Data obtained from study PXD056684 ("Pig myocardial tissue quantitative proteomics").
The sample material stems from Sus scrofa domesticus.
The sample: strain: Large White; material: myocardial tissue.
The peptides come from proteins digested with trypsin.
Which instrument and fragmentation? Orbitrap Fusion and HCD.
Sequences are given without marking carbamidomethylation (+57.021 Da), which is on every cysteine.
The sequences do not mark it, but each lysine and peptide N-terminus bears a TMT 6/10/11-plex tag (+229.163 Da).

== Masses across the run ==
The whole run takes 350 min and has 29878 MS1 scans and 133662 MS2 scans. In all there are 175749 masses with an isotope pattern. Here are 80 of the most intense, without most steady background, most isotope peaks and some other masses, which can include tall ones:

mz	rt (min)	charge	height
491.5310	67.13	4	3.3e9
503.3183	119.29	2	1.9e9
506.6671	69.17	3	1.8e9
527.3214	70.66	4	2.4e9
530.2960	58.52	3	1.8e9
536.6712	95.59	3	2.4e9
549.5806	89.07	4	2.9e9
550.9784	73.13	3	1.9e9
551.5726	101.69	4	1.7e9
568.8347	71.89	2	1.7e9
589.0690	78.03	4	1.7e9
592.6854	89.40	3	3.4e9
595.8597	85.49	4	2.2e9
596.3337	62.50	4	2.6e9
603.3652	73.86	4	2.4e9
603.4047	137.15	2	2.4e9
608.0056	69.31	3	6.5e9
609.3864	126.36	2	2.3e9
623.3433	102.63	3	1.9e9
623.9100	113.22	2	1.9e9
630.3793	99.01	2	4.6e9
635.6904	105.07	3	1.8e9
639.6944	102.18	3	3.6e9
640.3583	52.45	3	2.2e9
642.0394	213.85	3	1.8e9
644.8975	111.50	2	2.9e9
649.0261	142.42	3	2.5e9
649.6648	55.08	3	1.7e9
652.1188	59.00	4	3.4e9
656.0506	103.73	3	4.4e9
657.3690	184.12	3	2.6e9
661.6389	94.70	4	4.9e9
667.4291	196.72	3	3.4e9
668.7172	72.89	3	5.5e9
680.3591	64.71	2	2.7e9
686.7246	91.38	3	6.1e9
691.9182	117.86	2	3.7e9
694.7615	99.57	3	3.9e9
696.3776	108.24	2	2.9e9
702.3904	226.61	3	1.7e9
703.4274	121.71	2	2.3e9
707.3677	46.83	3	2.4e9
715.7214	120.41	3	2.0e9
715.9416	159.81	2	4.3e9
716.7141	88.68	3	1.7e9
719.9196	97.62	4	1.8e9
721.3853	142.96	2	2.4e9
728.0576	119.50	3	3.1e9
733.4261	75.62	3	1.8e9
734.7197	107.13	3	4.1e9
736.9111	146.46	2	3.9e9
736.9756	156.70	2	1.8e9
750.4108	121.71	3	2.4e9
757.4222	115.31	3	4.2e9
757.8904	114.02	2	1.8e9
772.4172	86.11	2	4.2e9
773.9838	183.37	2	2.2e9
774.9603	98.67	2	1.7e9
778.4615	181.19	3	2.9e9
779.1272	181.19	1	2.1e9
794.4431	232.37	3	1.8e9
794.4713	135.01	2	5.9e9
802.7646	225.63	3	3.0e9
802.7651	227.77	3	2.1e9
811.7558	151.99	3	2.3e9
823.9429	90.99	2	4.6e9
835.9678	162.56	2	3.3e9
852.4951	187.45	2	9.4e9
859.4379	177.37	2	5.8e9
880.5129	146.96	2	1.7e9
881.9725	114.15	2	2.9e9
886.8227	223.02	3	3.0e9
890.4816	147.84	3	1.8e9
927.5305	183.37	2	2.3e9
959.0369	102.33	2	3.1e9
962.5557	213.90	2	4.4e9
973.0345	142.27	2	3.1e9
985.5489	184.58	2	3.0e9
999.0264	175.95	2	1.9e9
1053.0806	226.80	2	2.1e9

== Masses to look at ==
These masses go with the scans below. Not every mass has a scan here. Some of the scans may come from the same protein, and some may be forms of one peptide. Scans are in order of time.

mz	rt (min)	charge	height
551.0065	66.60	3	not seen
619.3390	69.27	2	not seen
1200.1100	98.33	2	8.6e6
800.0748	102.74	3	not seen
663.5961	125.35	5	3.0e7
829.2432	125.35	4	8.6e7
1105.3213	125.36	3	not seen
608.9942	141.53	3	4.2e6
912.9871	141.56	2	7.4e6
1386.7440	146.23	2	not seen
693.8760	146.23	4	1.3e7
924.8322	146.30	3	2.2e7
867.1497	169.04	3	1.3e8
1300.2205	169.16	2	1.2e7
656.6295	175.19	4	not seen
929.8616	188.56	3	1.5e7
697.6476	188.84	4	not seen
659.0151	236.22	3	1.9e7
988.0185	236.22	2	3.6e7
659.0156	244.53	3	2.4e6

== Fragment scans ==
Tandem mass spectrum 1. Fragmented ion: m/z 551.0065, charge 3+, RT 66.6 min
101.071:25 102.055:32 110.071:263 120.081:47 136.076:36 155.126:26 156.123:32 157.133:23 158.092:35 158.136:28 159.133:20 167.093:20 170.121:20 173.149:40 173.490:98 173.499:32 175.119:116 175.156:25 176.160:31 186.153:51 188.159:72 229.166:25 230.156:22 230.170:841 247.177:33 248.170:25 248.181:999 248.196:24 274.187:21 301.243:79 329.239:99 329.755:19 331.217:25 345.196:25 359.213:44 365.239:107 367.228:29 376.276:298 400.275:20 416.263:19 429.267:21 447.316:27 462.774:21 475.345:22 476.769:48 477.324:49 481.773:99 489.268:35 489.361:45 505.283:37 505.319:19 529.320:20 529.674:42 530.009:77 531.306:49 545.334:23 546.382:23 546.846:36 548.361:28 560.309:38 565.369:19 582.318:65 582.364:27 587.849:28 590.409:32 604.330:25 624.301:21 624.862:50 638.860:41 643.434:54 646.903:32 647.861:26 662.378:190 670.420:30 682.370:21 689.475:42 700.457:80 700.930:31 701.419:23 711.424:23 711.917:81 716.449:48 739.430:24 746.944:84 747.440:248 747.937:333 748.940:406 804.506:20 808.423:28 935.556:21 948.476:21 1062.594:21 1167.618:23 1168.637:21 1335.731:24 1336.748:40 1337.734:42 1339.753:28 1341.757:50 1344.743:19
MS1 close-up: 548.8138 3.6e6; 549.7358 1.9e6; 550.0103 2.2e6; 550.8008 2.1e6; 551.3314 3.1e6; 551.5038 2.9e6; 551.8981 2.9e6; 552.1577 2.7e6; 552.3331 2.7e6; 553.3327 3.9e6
Peak labels: {"y1 +K": 376.28, "y2 +T": 477.32, "y3 +I": 590.41, "y4 +V": 689.48, "y5 +D": 804.51, "y7++ +MK": 646.90, "b1 +E": 359.21, "b4++ +MKD": 481.77, "b5++ +V": 531.31, "b6++ +I": 587.85, "a1": 331.22, "prec-NH3+++": 545.33, "imm E": 102.06, "tag ion": 230.17}
Rank 1: EMKDVITK 90%
Protein: Titin (A0A8D1CN76)

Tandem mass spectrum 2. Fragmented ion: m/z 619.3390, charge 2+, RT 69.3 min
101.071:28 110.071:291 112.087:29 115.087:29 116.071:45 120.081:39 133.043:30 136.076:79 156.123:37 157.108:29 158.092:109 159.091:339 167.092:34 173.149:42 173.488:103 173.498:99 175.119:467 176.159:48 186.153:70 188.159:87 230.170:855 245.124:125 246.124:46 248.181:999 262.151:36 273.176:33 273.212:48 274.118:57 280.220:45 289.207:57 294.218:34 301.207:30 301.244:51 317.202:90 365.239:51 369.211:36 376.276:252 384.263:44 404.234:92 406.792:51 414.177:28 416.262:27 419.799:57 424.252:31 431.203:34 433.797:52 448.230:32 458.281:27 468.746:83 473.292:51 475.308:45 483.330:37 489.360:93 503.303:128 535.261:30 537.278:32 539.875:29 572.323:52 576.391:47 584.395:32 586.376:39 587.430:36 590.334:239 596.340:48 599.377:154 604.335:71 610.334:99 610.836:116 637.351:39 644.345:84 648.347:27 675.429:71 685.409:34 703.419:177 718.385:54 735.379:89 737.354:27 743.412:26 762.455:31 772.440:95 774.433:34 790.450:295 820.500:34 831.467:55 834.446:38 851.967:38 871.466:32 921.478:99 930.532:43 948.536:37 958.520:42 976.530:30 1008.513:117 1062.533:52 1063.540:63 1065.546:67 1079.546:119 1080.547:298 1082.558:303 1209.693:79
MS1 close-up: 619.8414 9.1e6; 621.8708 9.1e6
Peak labels: {"y1 +R": 175.12, "y2 +S": 262.15, "y3 +W": 448.23, "y4 +S": 535.26, "y5 +L": 648.35, "y6 +S": 735.38, "y7 +V": 834.45, "y8 +S": 921.48, "b1 +S": 317.20, "b2 +S": 404.23, "b3 +V": 503.30, "b4 +S": 590.33, "b5 +L": 703.42, "b6 +S": 790.45, "b7 +W": 976.53, "y1-H2O": 157.11, "y1-NH3": 158.09, "y2-NH3": 245.12, "y3-NH3": 431.20, "b4-H2O": 572.32, "b5-H2O": 685.41, "b6-H2O": 772.44, "b7-H2O": 958.52, "a1": 289.21, "a3": 475.31, "a6": 762.46, "a7": 948.54, "prec-H2O++": 610.33, "imm R-NH3": 112.09, "imm W": 159.09, "tag ion": 230.17, "prec-H2O++ isotope": 610.84}
Rank 1: SSVSLSWSR 99%
Protein: Titin (A0A8D1CN76)

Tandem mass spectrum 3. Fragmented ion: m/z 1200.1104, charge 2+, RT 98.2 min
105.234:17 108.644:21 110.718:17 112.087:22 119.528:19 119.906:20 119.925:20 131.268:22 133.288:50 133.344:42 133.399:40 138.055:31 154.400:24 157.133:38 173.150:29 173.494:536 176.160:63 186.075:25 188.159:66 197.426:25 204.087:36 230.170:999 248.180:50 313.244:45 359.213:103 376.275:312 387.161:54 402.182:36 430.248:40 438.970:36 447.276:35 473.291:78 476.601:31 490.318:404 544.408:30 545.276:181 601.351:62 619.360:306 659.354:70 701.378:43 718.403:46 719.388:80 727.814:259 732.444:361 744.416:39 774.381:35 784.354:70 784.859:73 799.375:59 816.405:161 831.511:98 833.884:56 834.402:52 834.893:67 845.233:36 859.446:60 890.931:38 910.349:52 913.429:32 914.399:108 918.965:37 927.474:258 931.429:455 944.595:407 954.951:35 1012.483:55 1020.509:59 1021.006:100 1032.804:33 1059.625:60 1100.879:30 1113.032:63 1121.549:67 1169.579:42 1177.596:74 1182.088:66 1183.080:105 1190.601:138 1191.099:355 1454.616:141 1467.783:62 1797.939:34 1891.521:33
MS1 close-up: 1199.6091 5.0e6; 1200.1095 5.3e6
Peak labels: {"y1 +K": 376.28, "y2 +N": 490.32, "y3 +E": 619.36, "y4 +L": 732.44, "y5 +V": 831.51, "y6 +L": 944.60, "y7 +D": 1059.63, "y11": 1467.78, "y14++ +RDD": 927.47, "y16++ +AD": 1020.51, "b1 +E": 359.21, "b2 +A": 430.25, "b3 +D": 545.28, "b4 +R": 701.38, "b5 +D": 816.41, "b6 +D": 931.43, "b11": 1454.62, "b11++": 727.81, "b12++ +L": 784.35, "b13++ +V": 833.88, "b15++ +LE": 954.95, "y2-NH3": 473.29, "y3-H2O": 601.35, "y14-NH3++": 918.97, "b5-NH3": 799.38, "b6-H2O": 913.43, "b6-NH3": 914.40, "prec-H2O++": 1190.60, "prec-NH3++": 1191.10, "internal-DRD": 387.16, "imm R-NH3": 112.09, "tag ion": 230.17, "b12++ isotope": 784.86, "y16++ isotope": 1021.01}
Rank 1: EADRDDSGTYDLVLENK picked at isotope +1 99%
Protein: Titin (A0A8D1CN76)

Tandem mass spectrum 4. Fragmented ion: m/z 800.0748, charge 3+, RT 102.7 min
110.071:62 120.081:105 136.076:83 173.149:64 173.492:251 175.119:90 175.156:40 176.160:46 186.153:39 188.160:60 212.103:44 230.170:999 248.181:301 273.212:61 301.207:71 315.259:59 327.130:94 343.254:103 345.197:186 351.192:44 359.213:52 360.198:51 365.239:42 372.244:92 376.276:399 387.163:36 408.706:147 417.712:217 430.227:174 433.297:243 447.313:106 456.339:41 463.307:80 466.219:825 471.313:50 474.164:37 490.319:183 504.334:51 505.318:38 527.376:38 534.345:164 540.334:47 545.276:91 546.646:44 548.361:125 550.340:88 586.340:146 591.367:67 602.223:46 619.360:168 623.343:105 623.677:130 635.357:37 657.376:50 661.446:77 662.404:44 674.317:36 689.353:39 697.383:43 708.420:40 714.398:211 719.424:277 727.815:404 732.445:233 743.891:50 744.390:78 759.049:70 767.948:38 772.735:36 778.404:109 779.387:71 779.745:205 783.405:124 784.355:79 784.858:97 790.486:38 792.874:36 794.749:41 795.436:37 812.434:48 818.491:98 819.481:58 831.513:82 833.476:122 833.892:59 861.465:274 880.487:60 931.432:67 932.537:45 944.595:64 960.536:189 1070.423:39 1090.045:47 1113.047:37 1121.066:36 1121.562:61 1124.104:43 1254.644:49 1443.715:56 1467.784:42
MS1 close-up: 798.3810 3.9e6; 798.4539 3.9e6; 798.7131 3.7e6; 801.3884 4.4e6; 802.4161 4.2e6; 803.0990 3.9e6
Peak labels: {"y1 +K": 376.28, "y2 +N": 490.32, "y3 +E": 619.36, "y4 +L": 732.45, "y5 +V": 831.51, "y6 +L": 944.60, "y11": 1467.78, "b1 +E": 359.21, "b3 +AD": 545.28, "b4++ +R": 351.19, "b5++ +D": 408.71, "b6 +D": 931.43, "b6++": 466.22, "b11++": 727.82, "b12++ +L": 784.36, "b13++ +V": 833.89, "y12-NH3++": 783.41, "internal-DRD": 387.16, "imm Y": 136.08, "tag ion": 230.17, "b12++ isotope": 784.86}
Rank 1: EADRDDSGTYDLVLENK 99%
Protein: Titin (A0A8D1CN76)

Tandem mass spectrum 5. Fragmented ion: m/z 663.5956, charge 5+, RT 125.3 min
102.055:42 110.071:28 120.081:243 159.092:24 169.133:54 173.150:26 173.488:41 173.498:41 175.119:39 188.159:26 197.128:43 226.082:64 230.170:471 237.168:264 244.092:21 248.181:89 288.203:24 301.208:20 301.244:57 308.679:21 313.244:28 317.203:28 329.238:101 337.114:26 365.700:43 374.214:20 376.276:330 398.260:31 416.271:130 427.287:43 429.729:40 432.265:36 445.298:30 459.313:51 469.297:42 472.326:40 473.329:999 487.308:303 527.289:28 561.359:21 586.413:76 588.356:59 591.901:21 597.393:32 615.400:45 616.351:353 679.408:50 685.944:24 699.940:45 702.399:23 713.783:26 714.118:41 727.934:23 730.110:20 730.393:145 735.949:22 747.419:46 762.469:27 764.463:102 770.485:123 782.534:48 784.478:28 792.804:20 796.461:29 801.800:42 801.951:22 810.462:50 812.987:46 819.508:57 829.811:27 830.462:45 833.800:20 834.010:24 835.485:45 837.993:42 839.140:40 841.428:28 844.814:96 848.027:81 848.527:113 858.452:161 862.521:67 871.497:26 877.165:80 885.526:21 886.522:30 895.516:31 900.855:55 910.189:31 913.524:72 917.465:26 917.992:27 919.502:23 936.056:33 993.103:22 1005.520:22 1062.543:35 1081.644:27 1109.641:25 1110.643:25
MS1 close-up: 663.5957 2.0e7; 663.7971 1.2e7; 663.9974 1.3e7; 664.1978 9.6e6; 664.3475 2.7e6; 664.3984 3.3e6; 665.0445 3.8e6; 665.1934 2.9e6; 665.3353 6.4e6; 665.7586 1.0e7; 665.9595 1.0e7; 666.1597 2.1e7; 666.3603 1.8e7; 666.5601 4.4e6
Peak labels: {"y1 +K": 376.28, "y2 +P": 473.33, "y2++": 237.17, "y3 +I": 586.41, "y5 +PV": 782.53, "y11++": 848.03, "y13+++ +SK": 713.78, "y15+++ +GI": 770.49, "y16+++ +F": 819.51, "b1 +V": 329.24, "b2 +S": 416.27, "b3 +A": 487.31, "b4 +E": 616.35, "b5 +N": 730.39, "b6 +Q": 858.45, "b7 +F": 1005.52, "b8 +G": 1062.54, "b11++ +ISK": 810.46, "b16+++": 801.80, "b17+++ +E": 844.81, "b18+++ +P": 877.17, "b19+++ +V": 910.19, "y8-H2O": 1109.64, "b2-H2O": 398.26, "b3-H2O": 469.30, "b6-NH3": 841.43, "b11-NH3++": 801.95, "a1": 301.24, "a3": 459.31, "a4": 588.36, "a5": 702.40, "a6": 830.46, "internal-PV-CO": 169.13, "internal-PV": 197.13, "internal-EN-H2O": 226.08, "internal-EN": 244.09, "internal-SK-H2O": 427.29, "internal-SK": 445.30, "internal-GISK": 615.40, "internal-PLKSE": 784.48, "internal-PLKSEE": 913.52, "imm E": 102.06, "imm F": 120.08, "tag ion": 230.17, "y13+++ isotope": 714.12, "y11++ isotope": 848.53, "y8-H2O isotope": 1110.64}
Rank 1: VSAENQFGISKPLKSEEPVIPK 99%
Protein: Titin (A0A8D1CN76)

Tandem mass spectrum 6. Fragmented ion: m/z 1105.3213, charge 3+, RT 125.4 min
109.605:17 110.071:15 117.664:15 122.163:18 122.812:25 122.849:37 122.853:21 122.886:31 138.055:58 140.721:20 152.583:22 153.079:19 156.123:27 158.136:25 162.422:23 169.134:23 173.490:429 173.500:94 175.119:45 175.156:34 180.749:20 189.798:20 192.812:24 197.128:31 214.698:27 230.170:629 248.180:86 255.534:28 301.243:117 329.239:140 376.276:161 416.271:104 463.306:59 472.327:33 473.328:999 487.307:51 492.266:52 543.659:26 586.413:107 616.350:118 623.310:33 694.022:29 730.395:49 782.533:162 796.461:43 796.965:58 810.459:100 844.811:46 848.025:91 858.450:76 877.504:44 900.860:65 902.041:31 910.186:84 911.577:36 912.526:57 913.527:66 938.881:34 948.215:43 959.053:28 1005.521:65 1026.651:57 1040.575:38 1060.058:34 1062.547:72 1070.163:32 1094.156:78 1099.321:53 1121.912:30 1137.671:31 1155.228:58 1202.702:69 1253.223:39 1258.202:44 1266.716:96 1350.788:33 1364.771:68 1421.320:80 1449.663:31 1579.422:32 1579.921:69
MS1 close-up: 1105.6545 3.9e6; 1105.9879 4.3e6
The same neutral mass as scan 5, in a different charge state and at about the same time. Recurring here: that scan's b7, b8, b11++, y1, y2, y3, y5 and y11++.
Peak labels: {"y1 +K": 376.28, "y2 +P": 473.33, "y3 +I": 586.41, "y5 +PV": 782.53, "y6 +E": 911.58, "y11++": 848.03, "y12++ +K": 1026.65, "y13++ +S": 1070.16, "y15++ +GI": 1155.23, "b1 +V": 329.24, "b2 +S": 416.27, "b3 +A": 487.31, "b4 +E": 616.35, "b5 +N": 730.40, "b6 +Q": 858.45, "b7 +F": 1005.52, "b8 +G": 1062.55, "b11++ +ISK": 810.46, "b14++ +PLK": 1094.16, "b15++ +S": 1137.67, "b17++ +EE": 1266.72, "b19++ +PV": 1364.77, "b20++ +I": 1421.32, "b17-NH3++": 1258.20, "a1": 301.24, "prec-H2O+++": 1099.32, "internal-PV-CO": 169.13, "internal-PV": 197.13, "tag ion": 230.17}
Rank 1: VSAENQFGISKPLKSEEPVIPK 99%
Protein: Titin (A0A8D1CN76)

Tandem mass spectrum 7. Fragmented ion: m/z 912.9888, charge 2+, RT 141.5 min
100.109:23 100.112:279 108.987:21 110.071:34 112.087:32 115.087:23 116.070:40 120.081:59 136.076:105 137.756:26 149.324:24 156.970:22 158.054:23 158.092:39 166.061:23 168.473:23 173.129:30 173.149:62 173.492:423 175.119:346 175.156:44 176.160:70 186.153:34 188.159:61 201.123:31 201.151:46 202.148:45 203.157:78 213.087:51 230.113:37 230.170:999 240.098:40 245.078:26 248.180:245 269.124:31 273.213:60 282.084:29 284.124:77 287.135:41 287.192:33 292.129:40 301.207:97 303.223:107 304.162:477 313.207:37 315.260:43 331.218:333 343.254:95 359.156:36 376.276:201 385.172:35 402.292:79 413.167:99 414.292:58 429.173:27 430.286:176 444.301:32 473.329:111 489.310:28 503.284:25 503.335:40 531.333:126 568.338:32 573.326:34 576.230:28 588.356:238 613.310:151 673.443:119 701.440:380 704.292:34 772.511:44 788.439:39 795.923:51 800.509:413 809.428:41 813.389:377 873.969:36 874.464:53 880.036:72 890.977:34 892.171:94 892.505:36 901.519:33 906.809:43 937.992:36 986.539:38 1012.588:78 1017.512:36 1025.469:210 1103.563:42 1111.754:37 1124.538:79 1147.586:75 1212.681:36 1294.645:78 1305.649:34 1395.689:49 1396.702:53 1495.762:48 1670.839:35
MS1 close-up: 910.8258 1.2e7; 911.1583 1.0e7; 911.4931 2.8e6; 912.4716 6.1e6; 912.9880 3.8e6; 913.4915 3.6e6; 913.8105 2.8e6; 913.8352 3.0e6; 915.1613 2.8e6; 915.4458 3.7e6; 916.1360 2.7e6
Peak labels: {"y1 +R": 175.12, "y4 +YQF": 613.31, "y6 +AE": 813.39, "y8 +PD": 1025.47, "y9 +V": 1124.54, "y11 +GL": 1294.65, "y12 +T": 1395.69, "b1 +T": 331.22, "b2 +V": 430.29, "b3 +T": 531.33, "b4 +G": 588.36, "b5 +L": 701.44, "b6 +V": 800.51, "b8 +PD": 1012.59, "y1-NH3": 158.09, "a1": 303.22, "a2": 402.29, "a3": 503.34, "a5": 673.44, "a6": 772.51, "internal-PDA": 284.12, "internal-PDAE": 413.17, "internal-PDAEY": 576.23, "internal-PDAEYQ": 704.29, "imm R-NH3": 112.09, "imm F": 120.08, "imm Y": 136.08, "tag ion": 230.17, "y12 isotope": 1396.70}
Rank 1: TVTGLVPDAEYQFR 99%
Protein: Titin (A0A8D1CN76)

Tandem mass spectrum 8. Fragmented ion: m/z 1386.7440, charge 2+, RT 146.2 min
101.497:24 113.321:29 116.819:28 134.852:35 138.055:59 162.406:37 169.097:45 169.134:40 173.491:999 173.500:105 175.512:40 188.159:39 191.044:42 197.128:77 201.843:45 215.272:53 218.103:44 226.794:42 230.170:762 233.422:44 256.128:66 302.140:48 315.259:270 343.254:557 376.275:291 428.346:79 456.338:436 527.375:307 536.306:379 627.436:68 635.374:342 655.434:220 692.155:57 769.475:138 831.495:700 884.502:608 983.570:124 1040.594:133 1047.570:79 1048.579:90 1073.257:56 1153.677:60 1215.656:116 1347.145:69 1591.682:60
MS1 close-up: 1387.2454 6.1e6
Peak labels: {"y1 +K": 376.28, "y2 +C": 536.31, "y3 +V": 635.37, "y5 +PV": 831.50, "y7 +SE": 1047.57, "y9 +PA": 1215.66, "b1 +I": 343.25, "b2 +I": 456.34, "b3 +A": 527.38, "b4 +Q": 655.43, "b5 +N": 769.48, "b6 +D": 884.50, "b7 +V": 983.57, "b8 +G": 1040.59, "b9 +L": 1153.68, "a1": 315.26, "a2": 428.35, "a4": 627.44, "internal-PA": 169.10, "internal-PV-CO": 169.13, "internal-PV": 197.13, "internal-SPA": 256.13, "tag ion": 230.17, "y7 isotope": 1048.58}
Rank 1: IIAQNDVGLSETSPASEPVVCK 99%
Protein: Titin (A0A8D1CN76)

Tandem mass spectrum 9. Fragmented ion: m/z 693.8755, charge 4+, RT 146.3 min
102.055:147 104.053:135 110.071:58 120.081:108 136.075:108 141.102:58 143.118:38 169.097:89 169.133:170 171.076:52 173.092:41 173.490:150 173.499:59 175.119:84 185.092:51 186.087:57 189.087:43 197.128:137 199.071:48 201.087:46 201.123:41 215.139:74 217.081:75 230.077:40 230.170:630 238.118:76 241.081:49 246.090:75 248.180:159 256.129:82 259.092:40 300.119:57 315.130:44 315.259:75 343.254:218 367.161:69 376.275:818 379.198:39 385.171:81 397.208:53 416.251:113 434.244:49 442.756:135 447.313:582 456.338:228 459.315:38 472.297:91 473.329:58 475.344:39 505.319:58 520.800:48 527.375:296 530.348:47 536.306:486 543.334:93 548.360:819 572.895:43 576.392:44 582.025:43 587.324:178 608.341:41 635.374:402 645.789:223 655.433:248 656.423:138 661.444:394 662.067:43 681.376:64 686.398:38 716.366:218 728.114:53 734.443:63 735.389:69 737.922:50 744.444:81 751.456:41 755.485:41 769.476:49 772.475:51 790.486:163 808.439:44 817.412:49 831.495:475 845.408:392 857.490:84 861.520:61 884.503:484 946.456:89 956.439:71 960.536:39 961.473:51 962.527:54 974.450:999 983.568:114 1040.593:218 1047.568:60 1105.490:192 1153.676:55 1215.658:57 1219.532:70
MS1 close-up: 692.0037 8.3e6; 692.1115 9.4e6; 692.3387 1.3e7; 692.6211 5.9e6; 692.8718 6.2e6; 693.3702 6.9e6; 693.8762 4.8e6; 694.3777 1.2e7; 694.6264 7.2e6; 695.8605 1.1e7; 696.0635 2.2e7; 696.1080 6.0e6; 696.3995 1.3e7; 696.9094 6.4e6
Same neutral mass as scan 8, in a different charge state and at about the same time. Shared peaks include scan 8's b8, b9, y1, y2, y3, y5, y7 and y9.
Peak labels: {"y1 +K": 376.28, "y2 +C": 536.31, "y3 +V": 635.37, "y4 +V": 734.44, "y5 +P": 831.50, "y5++": 416.25, "y6 +E": 960.54, "y7 +S": 1047.57, "y9 +PA": 1215.66, "b1 +I": 343.25, "b2 +I": 456.34, "b3 +A": 527.38, "b4 +Q": 655.43, "b5 +N": 769.48, "b6 +D": 884.50, "b7 +V": 983.57, "b8 +G": 1040.59, "b9 +L": 1153.68, "a1": 315.26, "internal-SPA-H2O": 238.12, "internal-SPA": 256.13, "internal-PASE": 385.17, "imm E": 102.06, "tag ion": 230.17}
Rank 1: IIAQNDVGLSETSPASEPVVCK 99%
Protein: Titin (A0A8D1CN76)
Probably mixed in: LEDEEEMNAELTAK/3 at m/z 694.02, with y2 447.31, b2 472.30, y3 548.36, b3 587.32, y4 661.44, b4 716.37, y5 790.49, b5 845.41, y6 861.52, b6 974.45, b7 1105.49, b8 1219.53

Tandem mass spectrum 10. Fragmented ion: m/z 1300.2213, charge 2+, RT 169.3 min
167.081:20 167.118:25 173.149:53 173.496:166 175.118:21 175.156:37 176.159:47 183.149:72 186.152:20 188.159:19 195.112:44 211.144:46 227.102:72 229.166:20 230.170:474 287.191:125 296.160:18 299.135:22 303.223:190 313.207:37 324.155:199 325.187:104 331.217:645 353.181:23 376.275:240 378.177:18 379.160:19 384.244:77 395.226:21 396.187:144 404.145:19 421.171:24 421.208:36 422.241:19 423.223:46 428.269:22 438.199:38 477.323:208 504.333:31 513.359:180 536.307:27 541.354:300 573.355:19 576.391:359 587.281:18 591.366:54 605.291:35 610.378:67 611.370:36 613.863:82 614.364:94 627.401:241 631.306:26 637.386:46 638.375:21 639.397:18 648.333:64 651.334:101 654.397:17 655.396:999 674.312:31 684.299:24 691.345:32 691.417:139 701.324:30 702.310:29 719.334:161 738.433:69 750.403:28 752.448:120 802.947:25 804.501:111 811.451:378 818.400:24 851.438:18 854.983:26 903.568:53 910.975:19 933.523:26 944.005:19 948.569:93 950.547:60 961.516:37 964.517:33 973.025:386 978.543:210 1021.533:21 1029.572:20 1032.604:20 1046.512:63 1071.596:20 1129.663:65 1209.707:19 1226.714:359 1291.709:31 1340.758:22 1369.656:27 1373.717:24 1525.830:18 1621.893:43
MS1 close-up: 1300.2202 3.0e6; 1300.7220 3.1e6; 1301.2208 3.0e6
Peak labels: {"y1 +K": 376.28, "y2 +T": 477.32, "y3 +V": 576.39, "y4 +D": 691.42, "y5 +L": 804.50, "y6 +V": 903.57, "y7 +E": 1032.60, "y8 +P": 1129.66, "y9 +P": 1226.71, "y10 +N": 1340.76, "y13 +PPS": 1621.89, "y13++": 811.45, "y16++ +PPE": 973.03, "b1 +T": 331.22, "b2 +P": 428.27, "b3 +L": 541.35, "b4 +N": 655.40, "b5 +P": 752.45, "b7 +PE": 978.54, "b11": 1373.72, "y16-NH3++": 964.52, "y17-NH3++": 1021.53, "b4-H2O": 637.39, "b4-NH3": 638.38, "b7-NH3": 961.52, "a1": 303.22, "a3": 513.36, "a4": 627.40, "a7": 950.55, "prec-NH3++": 1291.71, "internal-PP-CO": 167.12, "internal-PL-CO": 183.15, "internal-PP": 195.11, "internal-PL": 211.14, "internal-PE": 227.10, "internal-PSN": 299.14, "internal-PPE": 324.16, "internal-PLN": 325.19, "internal-PPSN": 396.19, "internal-PPEP": 421.21, "internal-PLNP": 422.24, "internal-PPEV": 423.22, "internal-NPPE": 438.20, "internal-PPEVL": 536.31, "internal-PPEPPS": 605.29, "internal-PLNPPE": 648.33, "internal-PPEVLD": 651.33, "tag ion": 230.17}
Rank 1: TPLNPPEPPSNPPEVLDVTK 99%
Protein: Titin (A0A8D1CN76)

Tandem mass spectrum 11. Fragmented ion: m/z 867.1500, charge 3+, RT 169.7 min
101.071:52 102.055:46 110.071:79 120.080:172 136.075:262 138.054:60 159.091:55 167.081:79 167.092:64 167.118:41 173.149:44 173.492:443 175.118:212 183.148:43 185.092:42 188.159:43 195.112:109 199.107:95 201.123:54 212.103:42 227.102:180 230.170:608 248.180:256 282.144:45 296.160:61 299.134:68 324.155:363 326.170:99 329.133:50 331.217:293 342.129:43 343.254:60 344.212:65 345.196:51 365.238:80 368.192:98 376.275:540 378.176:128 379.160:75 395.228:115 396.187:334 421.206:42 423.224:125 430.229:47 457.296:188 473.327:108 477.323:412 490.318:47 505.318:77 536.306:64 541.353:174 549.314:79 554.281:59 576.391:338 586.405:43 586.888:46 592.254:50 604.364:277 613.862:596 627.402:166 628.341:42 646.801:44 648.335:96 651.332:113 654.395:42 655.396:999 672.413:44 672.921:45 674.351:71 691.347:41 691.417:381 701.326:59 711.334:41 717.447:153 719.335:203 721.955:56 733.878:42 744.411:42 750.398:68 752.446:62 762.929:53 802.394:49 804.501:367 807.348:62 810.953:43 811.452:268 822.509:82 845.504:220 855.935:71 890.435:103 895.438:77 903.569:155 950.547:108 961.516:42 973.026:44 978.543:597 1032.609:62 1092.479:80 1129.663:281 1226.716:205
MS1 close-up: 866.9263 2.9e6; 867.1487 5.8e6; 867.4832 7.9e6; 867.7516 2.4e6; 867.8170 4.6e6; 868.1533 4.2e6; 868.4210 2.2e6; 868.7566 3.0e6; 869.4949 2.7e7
The same neutral mass as scan 10, in a different charge state and at about the same time. Shared peaks include scan 10's y4, y5, y6, y7, y8, y9, y13++ and y16++.
Peak labels: {"y1 +K": 376.28, "y2 +T": 477.32, "y3 +V": 576.39, "y4 +D": 691.42, "y5 +L": 804.50, "y6 +V": 903.57, "y7 +E": 1032.61, "y8 +P": 1129.66, "y9 +P": 1226.72, "y9++": 613.86, "y12++ +PSN": 762.93, "y13++ +P": 811.45, "y16++ +PPE": 973.03, "b1 +T": 331.22, "b3 +PL": 541.35, "b4 +N": 655.40, "b5 +P": 752.45, "b7 +PE": 978.54, "b7-NH3": 961.52, "a4": 627.40, "a7": 950.55, "internal-PS-H2O": 167.08, "internal-PP-CO": 167.12, "internal-PS": 185.09, "internal-PP": 195.11, "internal-PE-CO": 199.11, "internal-VT": 201.12, "internal-NP": 212.10, "internal-PE": 227.10, "internal-PPS": 282.14, "internal-PSN": 299.13, "internal-PPE": 324.16, "internal-PEV": 326.17, "internal-PPSN": 396.19, "internal-PPEP": 421.21, "internal-PPEV": 423.22, "internal-PPEVL": 536.31, "internal-PEVLD": 554.28, "internal-PLNPPE": 648.34, "internal-PPEVLD": 651.33, "imm E": 102.06, "tag ion": 230.17}
Rank 1: TPLNPPEPPSNPPEVLDVTK 99%
Protein: Titin (A0A8D1CN76)

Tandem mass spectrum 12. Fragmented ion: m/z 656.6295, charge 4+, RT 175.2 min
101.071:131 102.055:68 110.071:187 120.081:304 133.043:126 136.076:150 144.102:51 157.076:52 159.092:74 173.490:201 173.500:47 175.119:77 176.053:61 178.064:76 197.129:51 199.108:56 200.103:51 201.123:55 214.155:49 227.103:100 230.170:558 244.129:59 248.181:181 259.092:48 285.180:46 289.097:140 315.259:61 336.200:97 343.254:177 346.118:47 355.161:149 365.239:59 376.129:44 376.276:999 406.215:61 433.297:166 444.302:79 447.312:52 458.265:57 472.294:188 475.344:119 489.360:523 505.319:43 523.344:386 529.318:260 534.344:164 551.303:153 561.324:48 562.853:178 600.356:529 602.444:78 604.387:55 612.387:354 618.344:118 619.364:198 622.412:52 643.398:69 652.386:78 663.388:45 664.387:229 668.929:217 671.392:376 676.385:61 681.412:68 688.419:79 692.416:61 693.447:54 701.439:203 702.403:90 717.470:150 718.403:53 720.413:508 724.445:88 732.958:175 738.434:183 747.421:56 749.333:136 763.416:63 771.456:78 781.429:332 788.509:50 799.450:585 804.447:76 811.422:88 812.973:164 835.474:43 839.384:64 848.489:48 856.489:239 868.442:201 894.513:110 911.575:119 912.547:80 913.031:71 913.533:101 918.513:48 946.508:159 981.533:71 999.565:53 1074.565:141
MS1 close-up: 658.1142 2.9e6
Peak labels: {"y1 +K": 376.28, "y2 +I": 489.36, "y3 +D": 604.39, "y4 +P": 701.44, "y6 +PL": 911.58, "y7++ +R": 534.34, "y8++ +G": 562.85, "y9++ +V": 612.39, "y10++ +I": 668.93, "y11++ +Q": 732.96, "y12++ +C": 812.97, "y13++ +S": 856.49, "y14++ +L": 913.03, "b1 +L": 343.25, "b3 +GE": 529.32, "b4 +A": 600.36, "b5 +A": 671.39, "b6 +Q": 799.45, "b8 +LS": 999.57, "y11-NH3++": 724.45, "a1": 315.26, "a5": 643.40, "a6": 771.46, "internal-AQ": 200.10, "internal-LS": 201.12, "internal-CQ": 289.10, "internal-SCQ": 376.13, "imm Q": 101.07, "imm E": 102.06, "imm C(cam)": 133.04, "tag ion": 230.17, "y14++ isotope": 913.53}
Rank 1: LGEAAQLSCQIVGRPLPDIK 99%
Protein: Titin (A0A8D1CN76)

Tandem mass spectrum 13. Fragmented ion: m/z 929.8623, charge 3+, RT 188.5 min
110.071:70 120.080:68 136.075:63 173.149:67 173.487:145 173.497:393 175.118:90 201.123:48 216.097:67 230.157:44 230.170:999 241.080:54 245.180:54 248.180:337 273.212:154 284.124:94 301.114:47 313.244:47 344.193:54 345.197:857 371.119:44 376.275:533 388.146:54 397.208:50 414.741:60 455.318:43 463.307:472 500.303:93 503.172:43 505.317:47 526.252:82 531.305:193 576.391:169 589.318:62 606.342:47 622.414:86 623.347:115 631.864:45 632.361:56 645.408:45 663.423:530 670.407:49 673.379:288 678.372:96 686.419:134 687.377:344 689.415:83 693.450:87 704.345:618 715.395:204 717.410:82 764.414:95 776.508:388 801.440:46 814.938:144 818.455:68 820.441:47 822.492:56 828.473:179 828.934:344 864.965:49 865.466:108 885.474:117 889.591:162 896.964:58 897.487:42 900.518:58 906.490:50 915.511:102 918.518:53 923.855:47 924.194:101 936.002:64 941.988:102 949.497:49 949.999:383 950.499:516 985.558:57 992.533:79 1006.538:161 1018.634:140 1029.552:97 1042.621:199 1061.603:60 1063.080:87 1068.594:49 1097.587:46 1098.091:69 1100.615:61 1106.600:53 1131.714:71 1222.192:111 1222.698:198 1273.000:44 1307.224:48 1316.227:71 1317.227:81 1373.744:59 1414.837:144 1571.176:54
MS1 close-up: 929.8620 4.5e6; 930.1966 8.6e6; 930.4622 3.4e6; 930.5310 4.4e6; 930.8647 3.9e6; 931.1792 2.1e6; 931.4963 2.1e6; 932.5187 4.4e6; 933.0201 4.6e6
Peak labels: {"y1 +K": 376.28, "y2 +S": 463.31, "y3 +I": 576.39, "y4 +S": 663.42, "y5 +L": 776.51, "y6 +I": 889.59, "y7 +E": 1018.63, "y8 +L": 1131.71, "y11 +PGE": 1414.84, "y15++": 1042.62, "y18++ +PFD": 1222.19, "b1 +D": 345.20, "b3 +PF": 589.32, "b4 +D": 704.35, "b5 +K": 1061.60, "b5++": 531.31, "b7++ +PS": 623.35, "b8 +Q": 1373.74, "b8++": 687.38, "b10++ +PG": 764.41, "b11++ +E": 828.93, "b12++ +L": 885.47, "b13++ +E": 950.00, "b14++ +I": 1006.54, "b15++ +L": 1063.08, "b16++ +S": 1106.60, "y4-H2O": 645.41, "b8-H2O++": 678.37, "b16-H2O++": 1097.59, "b16-NH3++": 1098.09, "prec-H2O+++": 923.86, "prec-NH3+++": 924.19, "internal-LS": 201.12, "internal-SQ": 216.10, "internal-PGE": 284.12, "internal-PGEL": 397.21, "internal-KP": 455.32, "internal-PGELE": 526.25, "internal-KPSQ": 670.41, "internal-PFDK": 717.41, "imm F": 120.08, "tag ion": 230.17, "b13++ isotope": 950.50, "y18++ isotope": 1222.70}
Rank 1: DPFDKPSQPGELEILSISK 99%
Protein: Titin (A0A8D1CN76)

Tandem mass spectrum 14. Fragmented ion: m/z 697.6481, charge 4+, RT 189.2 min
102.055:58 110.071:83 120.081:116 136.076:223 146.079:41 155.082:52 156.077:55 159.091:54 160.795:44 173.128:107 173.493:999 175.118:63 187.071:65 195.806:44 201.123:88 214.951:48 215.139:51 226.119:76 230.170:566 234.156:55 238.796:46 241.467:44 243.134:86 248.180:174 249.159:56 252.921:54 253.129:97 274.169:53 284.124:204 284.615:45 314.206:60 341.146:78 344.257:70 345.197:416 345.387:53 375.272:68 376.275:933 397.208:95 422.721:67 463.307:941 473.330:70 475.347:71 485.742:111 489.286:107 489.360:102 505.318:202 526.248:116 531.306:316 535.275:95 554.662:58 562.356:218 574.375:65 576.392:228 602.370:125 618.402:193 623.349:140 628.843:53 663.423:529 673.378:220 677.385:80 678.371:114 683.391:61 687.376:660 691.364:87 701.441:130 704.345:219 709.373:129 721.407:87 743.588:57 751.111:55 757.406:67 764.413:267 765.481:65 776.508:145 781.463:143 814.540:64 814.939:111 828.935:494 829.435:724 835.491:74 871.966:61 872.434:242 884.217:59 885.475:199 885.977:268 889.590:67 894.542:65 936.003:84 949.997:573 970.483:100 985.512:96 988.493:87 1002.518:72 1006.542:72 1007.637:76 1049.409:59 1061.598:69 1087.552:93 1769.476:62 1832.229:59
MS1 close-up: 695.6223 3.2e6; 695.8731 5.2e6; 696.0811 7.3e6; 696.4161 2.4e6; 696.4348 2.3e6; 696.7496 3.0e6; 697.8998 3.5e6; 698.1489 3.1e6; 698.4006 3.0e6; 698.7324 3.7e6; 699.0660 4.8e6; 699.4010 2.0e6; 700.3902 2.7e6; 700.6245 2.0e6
The same neutral mass as scan 13, at another charge. Shared peaks include that scan's b13++, b14++, y1, y2, y3, y4, y5 and y6.
Peak labels: {"y1 +K": 376.28, "y2 +S": 463.31, "y3 +I": 576.39, "y4 +S": 663.42, "y5 +L": 776.51, "y6 +I": 889.59, "b1 +D": 345.20, "b4 +PFD": 704.35, "b5 +K": 1061.60, "b5++": 531.31, "b7++ +PS": 623.35, "b8++ +Q": 687.38, "b10++ +PG": 764.41, "b11++ +E": 828.94, "b12++ +L": 885.48, "b13++ +E": 950.00, "b14++ +I": 1006.54, "b8-H2O++": 678.37, "internal-PG": 155.08, "internal-LS-CO": 173.13, "internal-GE": 187.07, "internal-LS": 201.12, "internal-EL-CO": 215.14, "internal-QP": 226.12, "internal-EL": 243.13, "internal-PGE": 284.12, "internal-ILS": 314.21, "internal-PGEL": 397.21, "internal-PGELE": 526.25, "imm E": 102.06, "imm F": 120.08, "tag ion": 230.17, "b11++ isotope": 829.44, "b12++ isotope": 885.98}
Rank 1: DPFDKPSQPGELEILSISK 99%
Protein: Titin (A0A8D1CN76)

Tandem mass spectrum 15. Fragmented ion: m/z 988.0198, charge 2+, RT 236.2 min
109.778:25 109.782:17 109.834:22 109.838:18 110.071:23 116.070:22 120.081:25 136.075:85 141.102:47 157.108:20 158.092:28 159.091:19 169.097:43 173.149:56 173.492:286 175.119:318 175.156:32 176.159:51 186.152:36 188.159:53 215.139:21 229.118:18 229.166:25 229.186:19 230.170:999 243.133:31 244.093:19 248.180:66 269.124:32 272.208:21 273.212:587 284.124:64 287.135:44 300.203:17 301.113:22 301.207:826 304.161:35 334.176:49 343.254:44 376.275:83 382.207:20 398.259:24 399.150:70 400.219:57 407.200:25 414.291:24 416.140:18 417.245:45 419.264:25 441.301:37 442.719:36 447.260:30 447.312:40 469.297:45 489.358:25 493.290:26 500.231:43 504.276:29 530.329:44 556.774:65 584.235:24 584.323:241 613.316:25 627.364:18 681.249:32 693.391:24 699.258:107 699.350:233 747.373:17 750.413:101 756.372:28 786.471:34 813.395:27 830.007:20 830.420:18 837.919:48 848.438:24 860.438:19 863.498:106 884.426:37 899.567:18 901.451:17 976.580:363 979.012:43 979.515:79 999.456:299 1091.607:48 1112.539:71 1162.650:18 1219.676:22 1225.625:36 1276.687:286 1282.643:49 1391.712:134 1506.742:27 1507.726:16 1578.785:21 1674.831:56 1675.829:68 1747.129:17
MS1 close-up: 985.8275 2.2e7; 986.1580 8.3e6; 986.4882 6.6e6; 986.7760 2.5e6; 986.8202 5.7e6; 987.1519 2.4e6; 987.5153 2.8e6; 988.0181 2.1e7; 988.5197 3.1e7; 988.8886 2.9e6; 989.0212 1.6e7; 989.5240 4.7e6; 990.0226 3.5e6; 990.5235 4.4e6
Peak labels: {"y1 +R": 175.12, "y2 +E": 304.16, "y3 +L": 417.25, "y4 +I": 530.33, "y5 +Y": 693.39, "y6 +G": 750.41, "y7 +L": 863.50, "y8 +I": 976.58, "y9 +D": 1091.61, "y10 +A": 1162.65, "y11 +G": 1219.68, "y12 +G": 1276.69, "y13 +D": 1391.71, "y14 +D": 1506.74, "y16 +PA": 1674.83, "y16++": 837.92, "b1 +A": 301.21, "b2 +P": 398.26, "b3 +A": 469.30, "b4 +D": 584.32, "b5 +D": 699.35, "b6 +G": 756.37, "b7 +G": 813.40, "b8 +A": 884.43, "b9 +D": 999.46, "b10 +I": 1112.54, "b11 +L": 1225.63, "b12 +G": 1282.64, "y1-H2O": 157.11, "y1-NH3": 158.09, "y2-NH3": 287.14, "y3-NH3": 400.22, "a1": 273.21, "a3": 441.30, "prec-H2O++": 979.01, "internal-PA-CO": 141.10, "internal-PA": 169.10, "internal-LE-CO": 215.14, "internal-DI": 229.12, "internal-LE": 243.13, "internal-GAD": 244.09, "internal-PAD": 284.12, "internal-DGGA": 301.11, "internal-LGY": 334.18, "internal-PADD": 399.15, "internal-ILGY": 447.26, "imm Y": 136.08, "tag ion": 230.17, "prec-H2O++ isotope": 979.52, "y16 isotope": 1675.83}
Rank 1: APADDGGADILGYILER 99%
Protein: Titin (A0A8D1CN76)

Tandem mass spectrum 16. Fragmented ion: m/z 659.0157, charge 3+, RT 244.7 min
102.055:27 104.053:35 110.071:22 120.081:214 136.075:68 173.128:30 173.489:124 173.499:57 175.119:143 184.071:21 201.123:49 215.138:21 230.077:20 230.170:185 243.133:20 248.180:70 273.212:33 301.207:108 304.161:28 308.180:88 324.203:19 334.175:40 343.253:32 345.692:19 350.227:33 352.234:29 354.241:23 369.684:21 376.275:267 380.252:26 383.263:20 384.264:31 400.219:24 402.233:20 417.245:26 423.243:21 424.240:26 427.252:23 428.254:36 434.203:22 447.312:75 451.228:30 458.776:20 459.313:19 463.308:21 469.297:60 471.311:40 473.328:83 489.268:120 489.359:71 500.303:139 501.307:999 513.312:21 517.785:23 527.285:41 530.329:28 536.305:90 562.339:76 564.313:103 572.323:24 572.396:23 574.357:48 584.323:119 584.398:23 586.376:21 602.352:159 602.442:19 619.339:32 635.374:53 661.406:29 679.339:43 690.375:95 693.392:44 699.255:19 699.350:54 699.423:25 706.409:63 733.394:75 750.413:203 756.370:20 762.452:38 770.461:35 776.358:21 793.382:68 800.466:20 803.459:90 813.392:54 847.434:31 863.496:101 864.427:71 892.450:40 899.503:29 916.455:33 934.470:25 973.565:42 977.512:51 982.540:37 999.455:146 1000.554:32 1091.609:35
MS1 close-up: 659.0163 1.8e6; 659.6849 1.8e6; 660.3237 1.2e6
The same neutral mass as scan 15, in a different charge state, but 9 min later. Shared peaks include that scan's y1, y2, y3, y4, y5, y6, y7 and y9.
Peak labels: {"y1 +R": 175.12, "y2 +E": 304.16, "y3 +L": 417.25, "y4 +I": 530.33, "y5 +Y": 693.39, "y6 +G": 750.41, "y7 +L": 863.50, "y9 +DI": 1091.61, "b1 +A": 301.21, "b3 +PA": 469.30, "b4 +D": 584.32, "b5 +D": 699.35, "b6 +G": 756.37, "b7 +G": 813.39, "b9 +AD": 999.46, "y3-NH3": 400.22, "y7-H2O++": 423.24, "b2-H2O": 380.25, "a1": 273.21, "internal-DGG": 230.08, "internal-LGY": 334.18, "imm E": 102.06, "imm Y": 136.08, "tag ion": 230.17}
Rank 1: APADDGGADILGYILER 99%
Protein: Titin (A0A8D1CN76)

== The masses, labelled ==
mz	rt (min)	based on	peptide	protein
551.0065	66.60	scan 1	EMKDVITK	Titin (A0A8D1CN76)
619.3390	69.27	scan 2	SSVSLSWSR	Titin (A0A8D1CN76)
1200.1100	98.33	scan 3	EADRDDSGTYDLVLENK picked at isotope +1	Titin (A0A8D1CN76)
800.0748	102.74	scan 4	EADRDDSGTYDLVLENK	Titin (A0A8D1CN76)
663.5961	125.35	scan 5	VSAENQFGISKPLKSEEPVIPK	Titin (A0A8D1CN76)
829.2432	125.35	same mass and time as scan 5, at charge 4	VSAENQFGISKPLKSEEPVIPK	Titin (A0A8D1CN76)
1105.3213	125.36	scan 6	VSAENQFGISKPLKSEEPVIPK	Titin (A0A8D1CN76)
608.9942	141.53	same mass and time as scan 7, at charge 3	TVTGLVPDAEYQFR	Titin (A0A8D1CN76)
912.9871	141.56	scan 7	TVTGLVPDAEYQFR	Titin (A0A8D1CN76)
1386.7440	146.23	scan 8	IIAQNDVGLSETSPASEPVVCK	Titin (A0A8D1CN76)
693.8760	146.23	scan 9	IIAQNDVGLSETSPASEPVVCK	Titin (A0A8D1CN76)
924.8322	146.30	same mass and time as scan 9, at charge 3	IIAQNDVGLSETSPASEPVVCK	Titin (A0A8D1CN76)
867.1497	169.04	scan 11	TPLNPPEPPSNPPEVLDVTK	Titin (A0A8D1CN76)
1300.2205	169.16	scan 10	TPLNPPEPPSNPPEVLDVTK	Titin (A0A8D1CN76)
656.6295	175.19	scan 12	LGEAAQLSCQIVGRPLPDIK	Titin (A0A8D1CN76)
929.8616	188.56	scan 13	DPFDKPSQPGELEILSISK	Titin (A0A8D1CN76)
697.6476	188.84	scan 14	DPFDKPSQPGELEILSISK	Titin (A0A8D1CN76)
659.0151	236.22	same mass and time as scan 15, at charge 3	APADDGGADILGYILER	Titin (A0A8D1CN76)
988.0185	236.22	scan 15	APADDGGADILGYILER	Titin (A0A8D1CN76)
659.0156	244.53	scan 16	APADDGGADILGYILER	Titin (A0A8D1CN76)

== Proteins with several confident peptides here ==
- Scans 1, 2, 3, 4, 5, 6, 7, 8, 9, 10, 11, 12, 13, 14, 15 and 16: 10 peptides of Titin (A0A8D1CN76). These scans cover residues 23793-23809, 23848-23864, 23899-23949, 23987-24041 and 24135-24162 of its 27023 residues.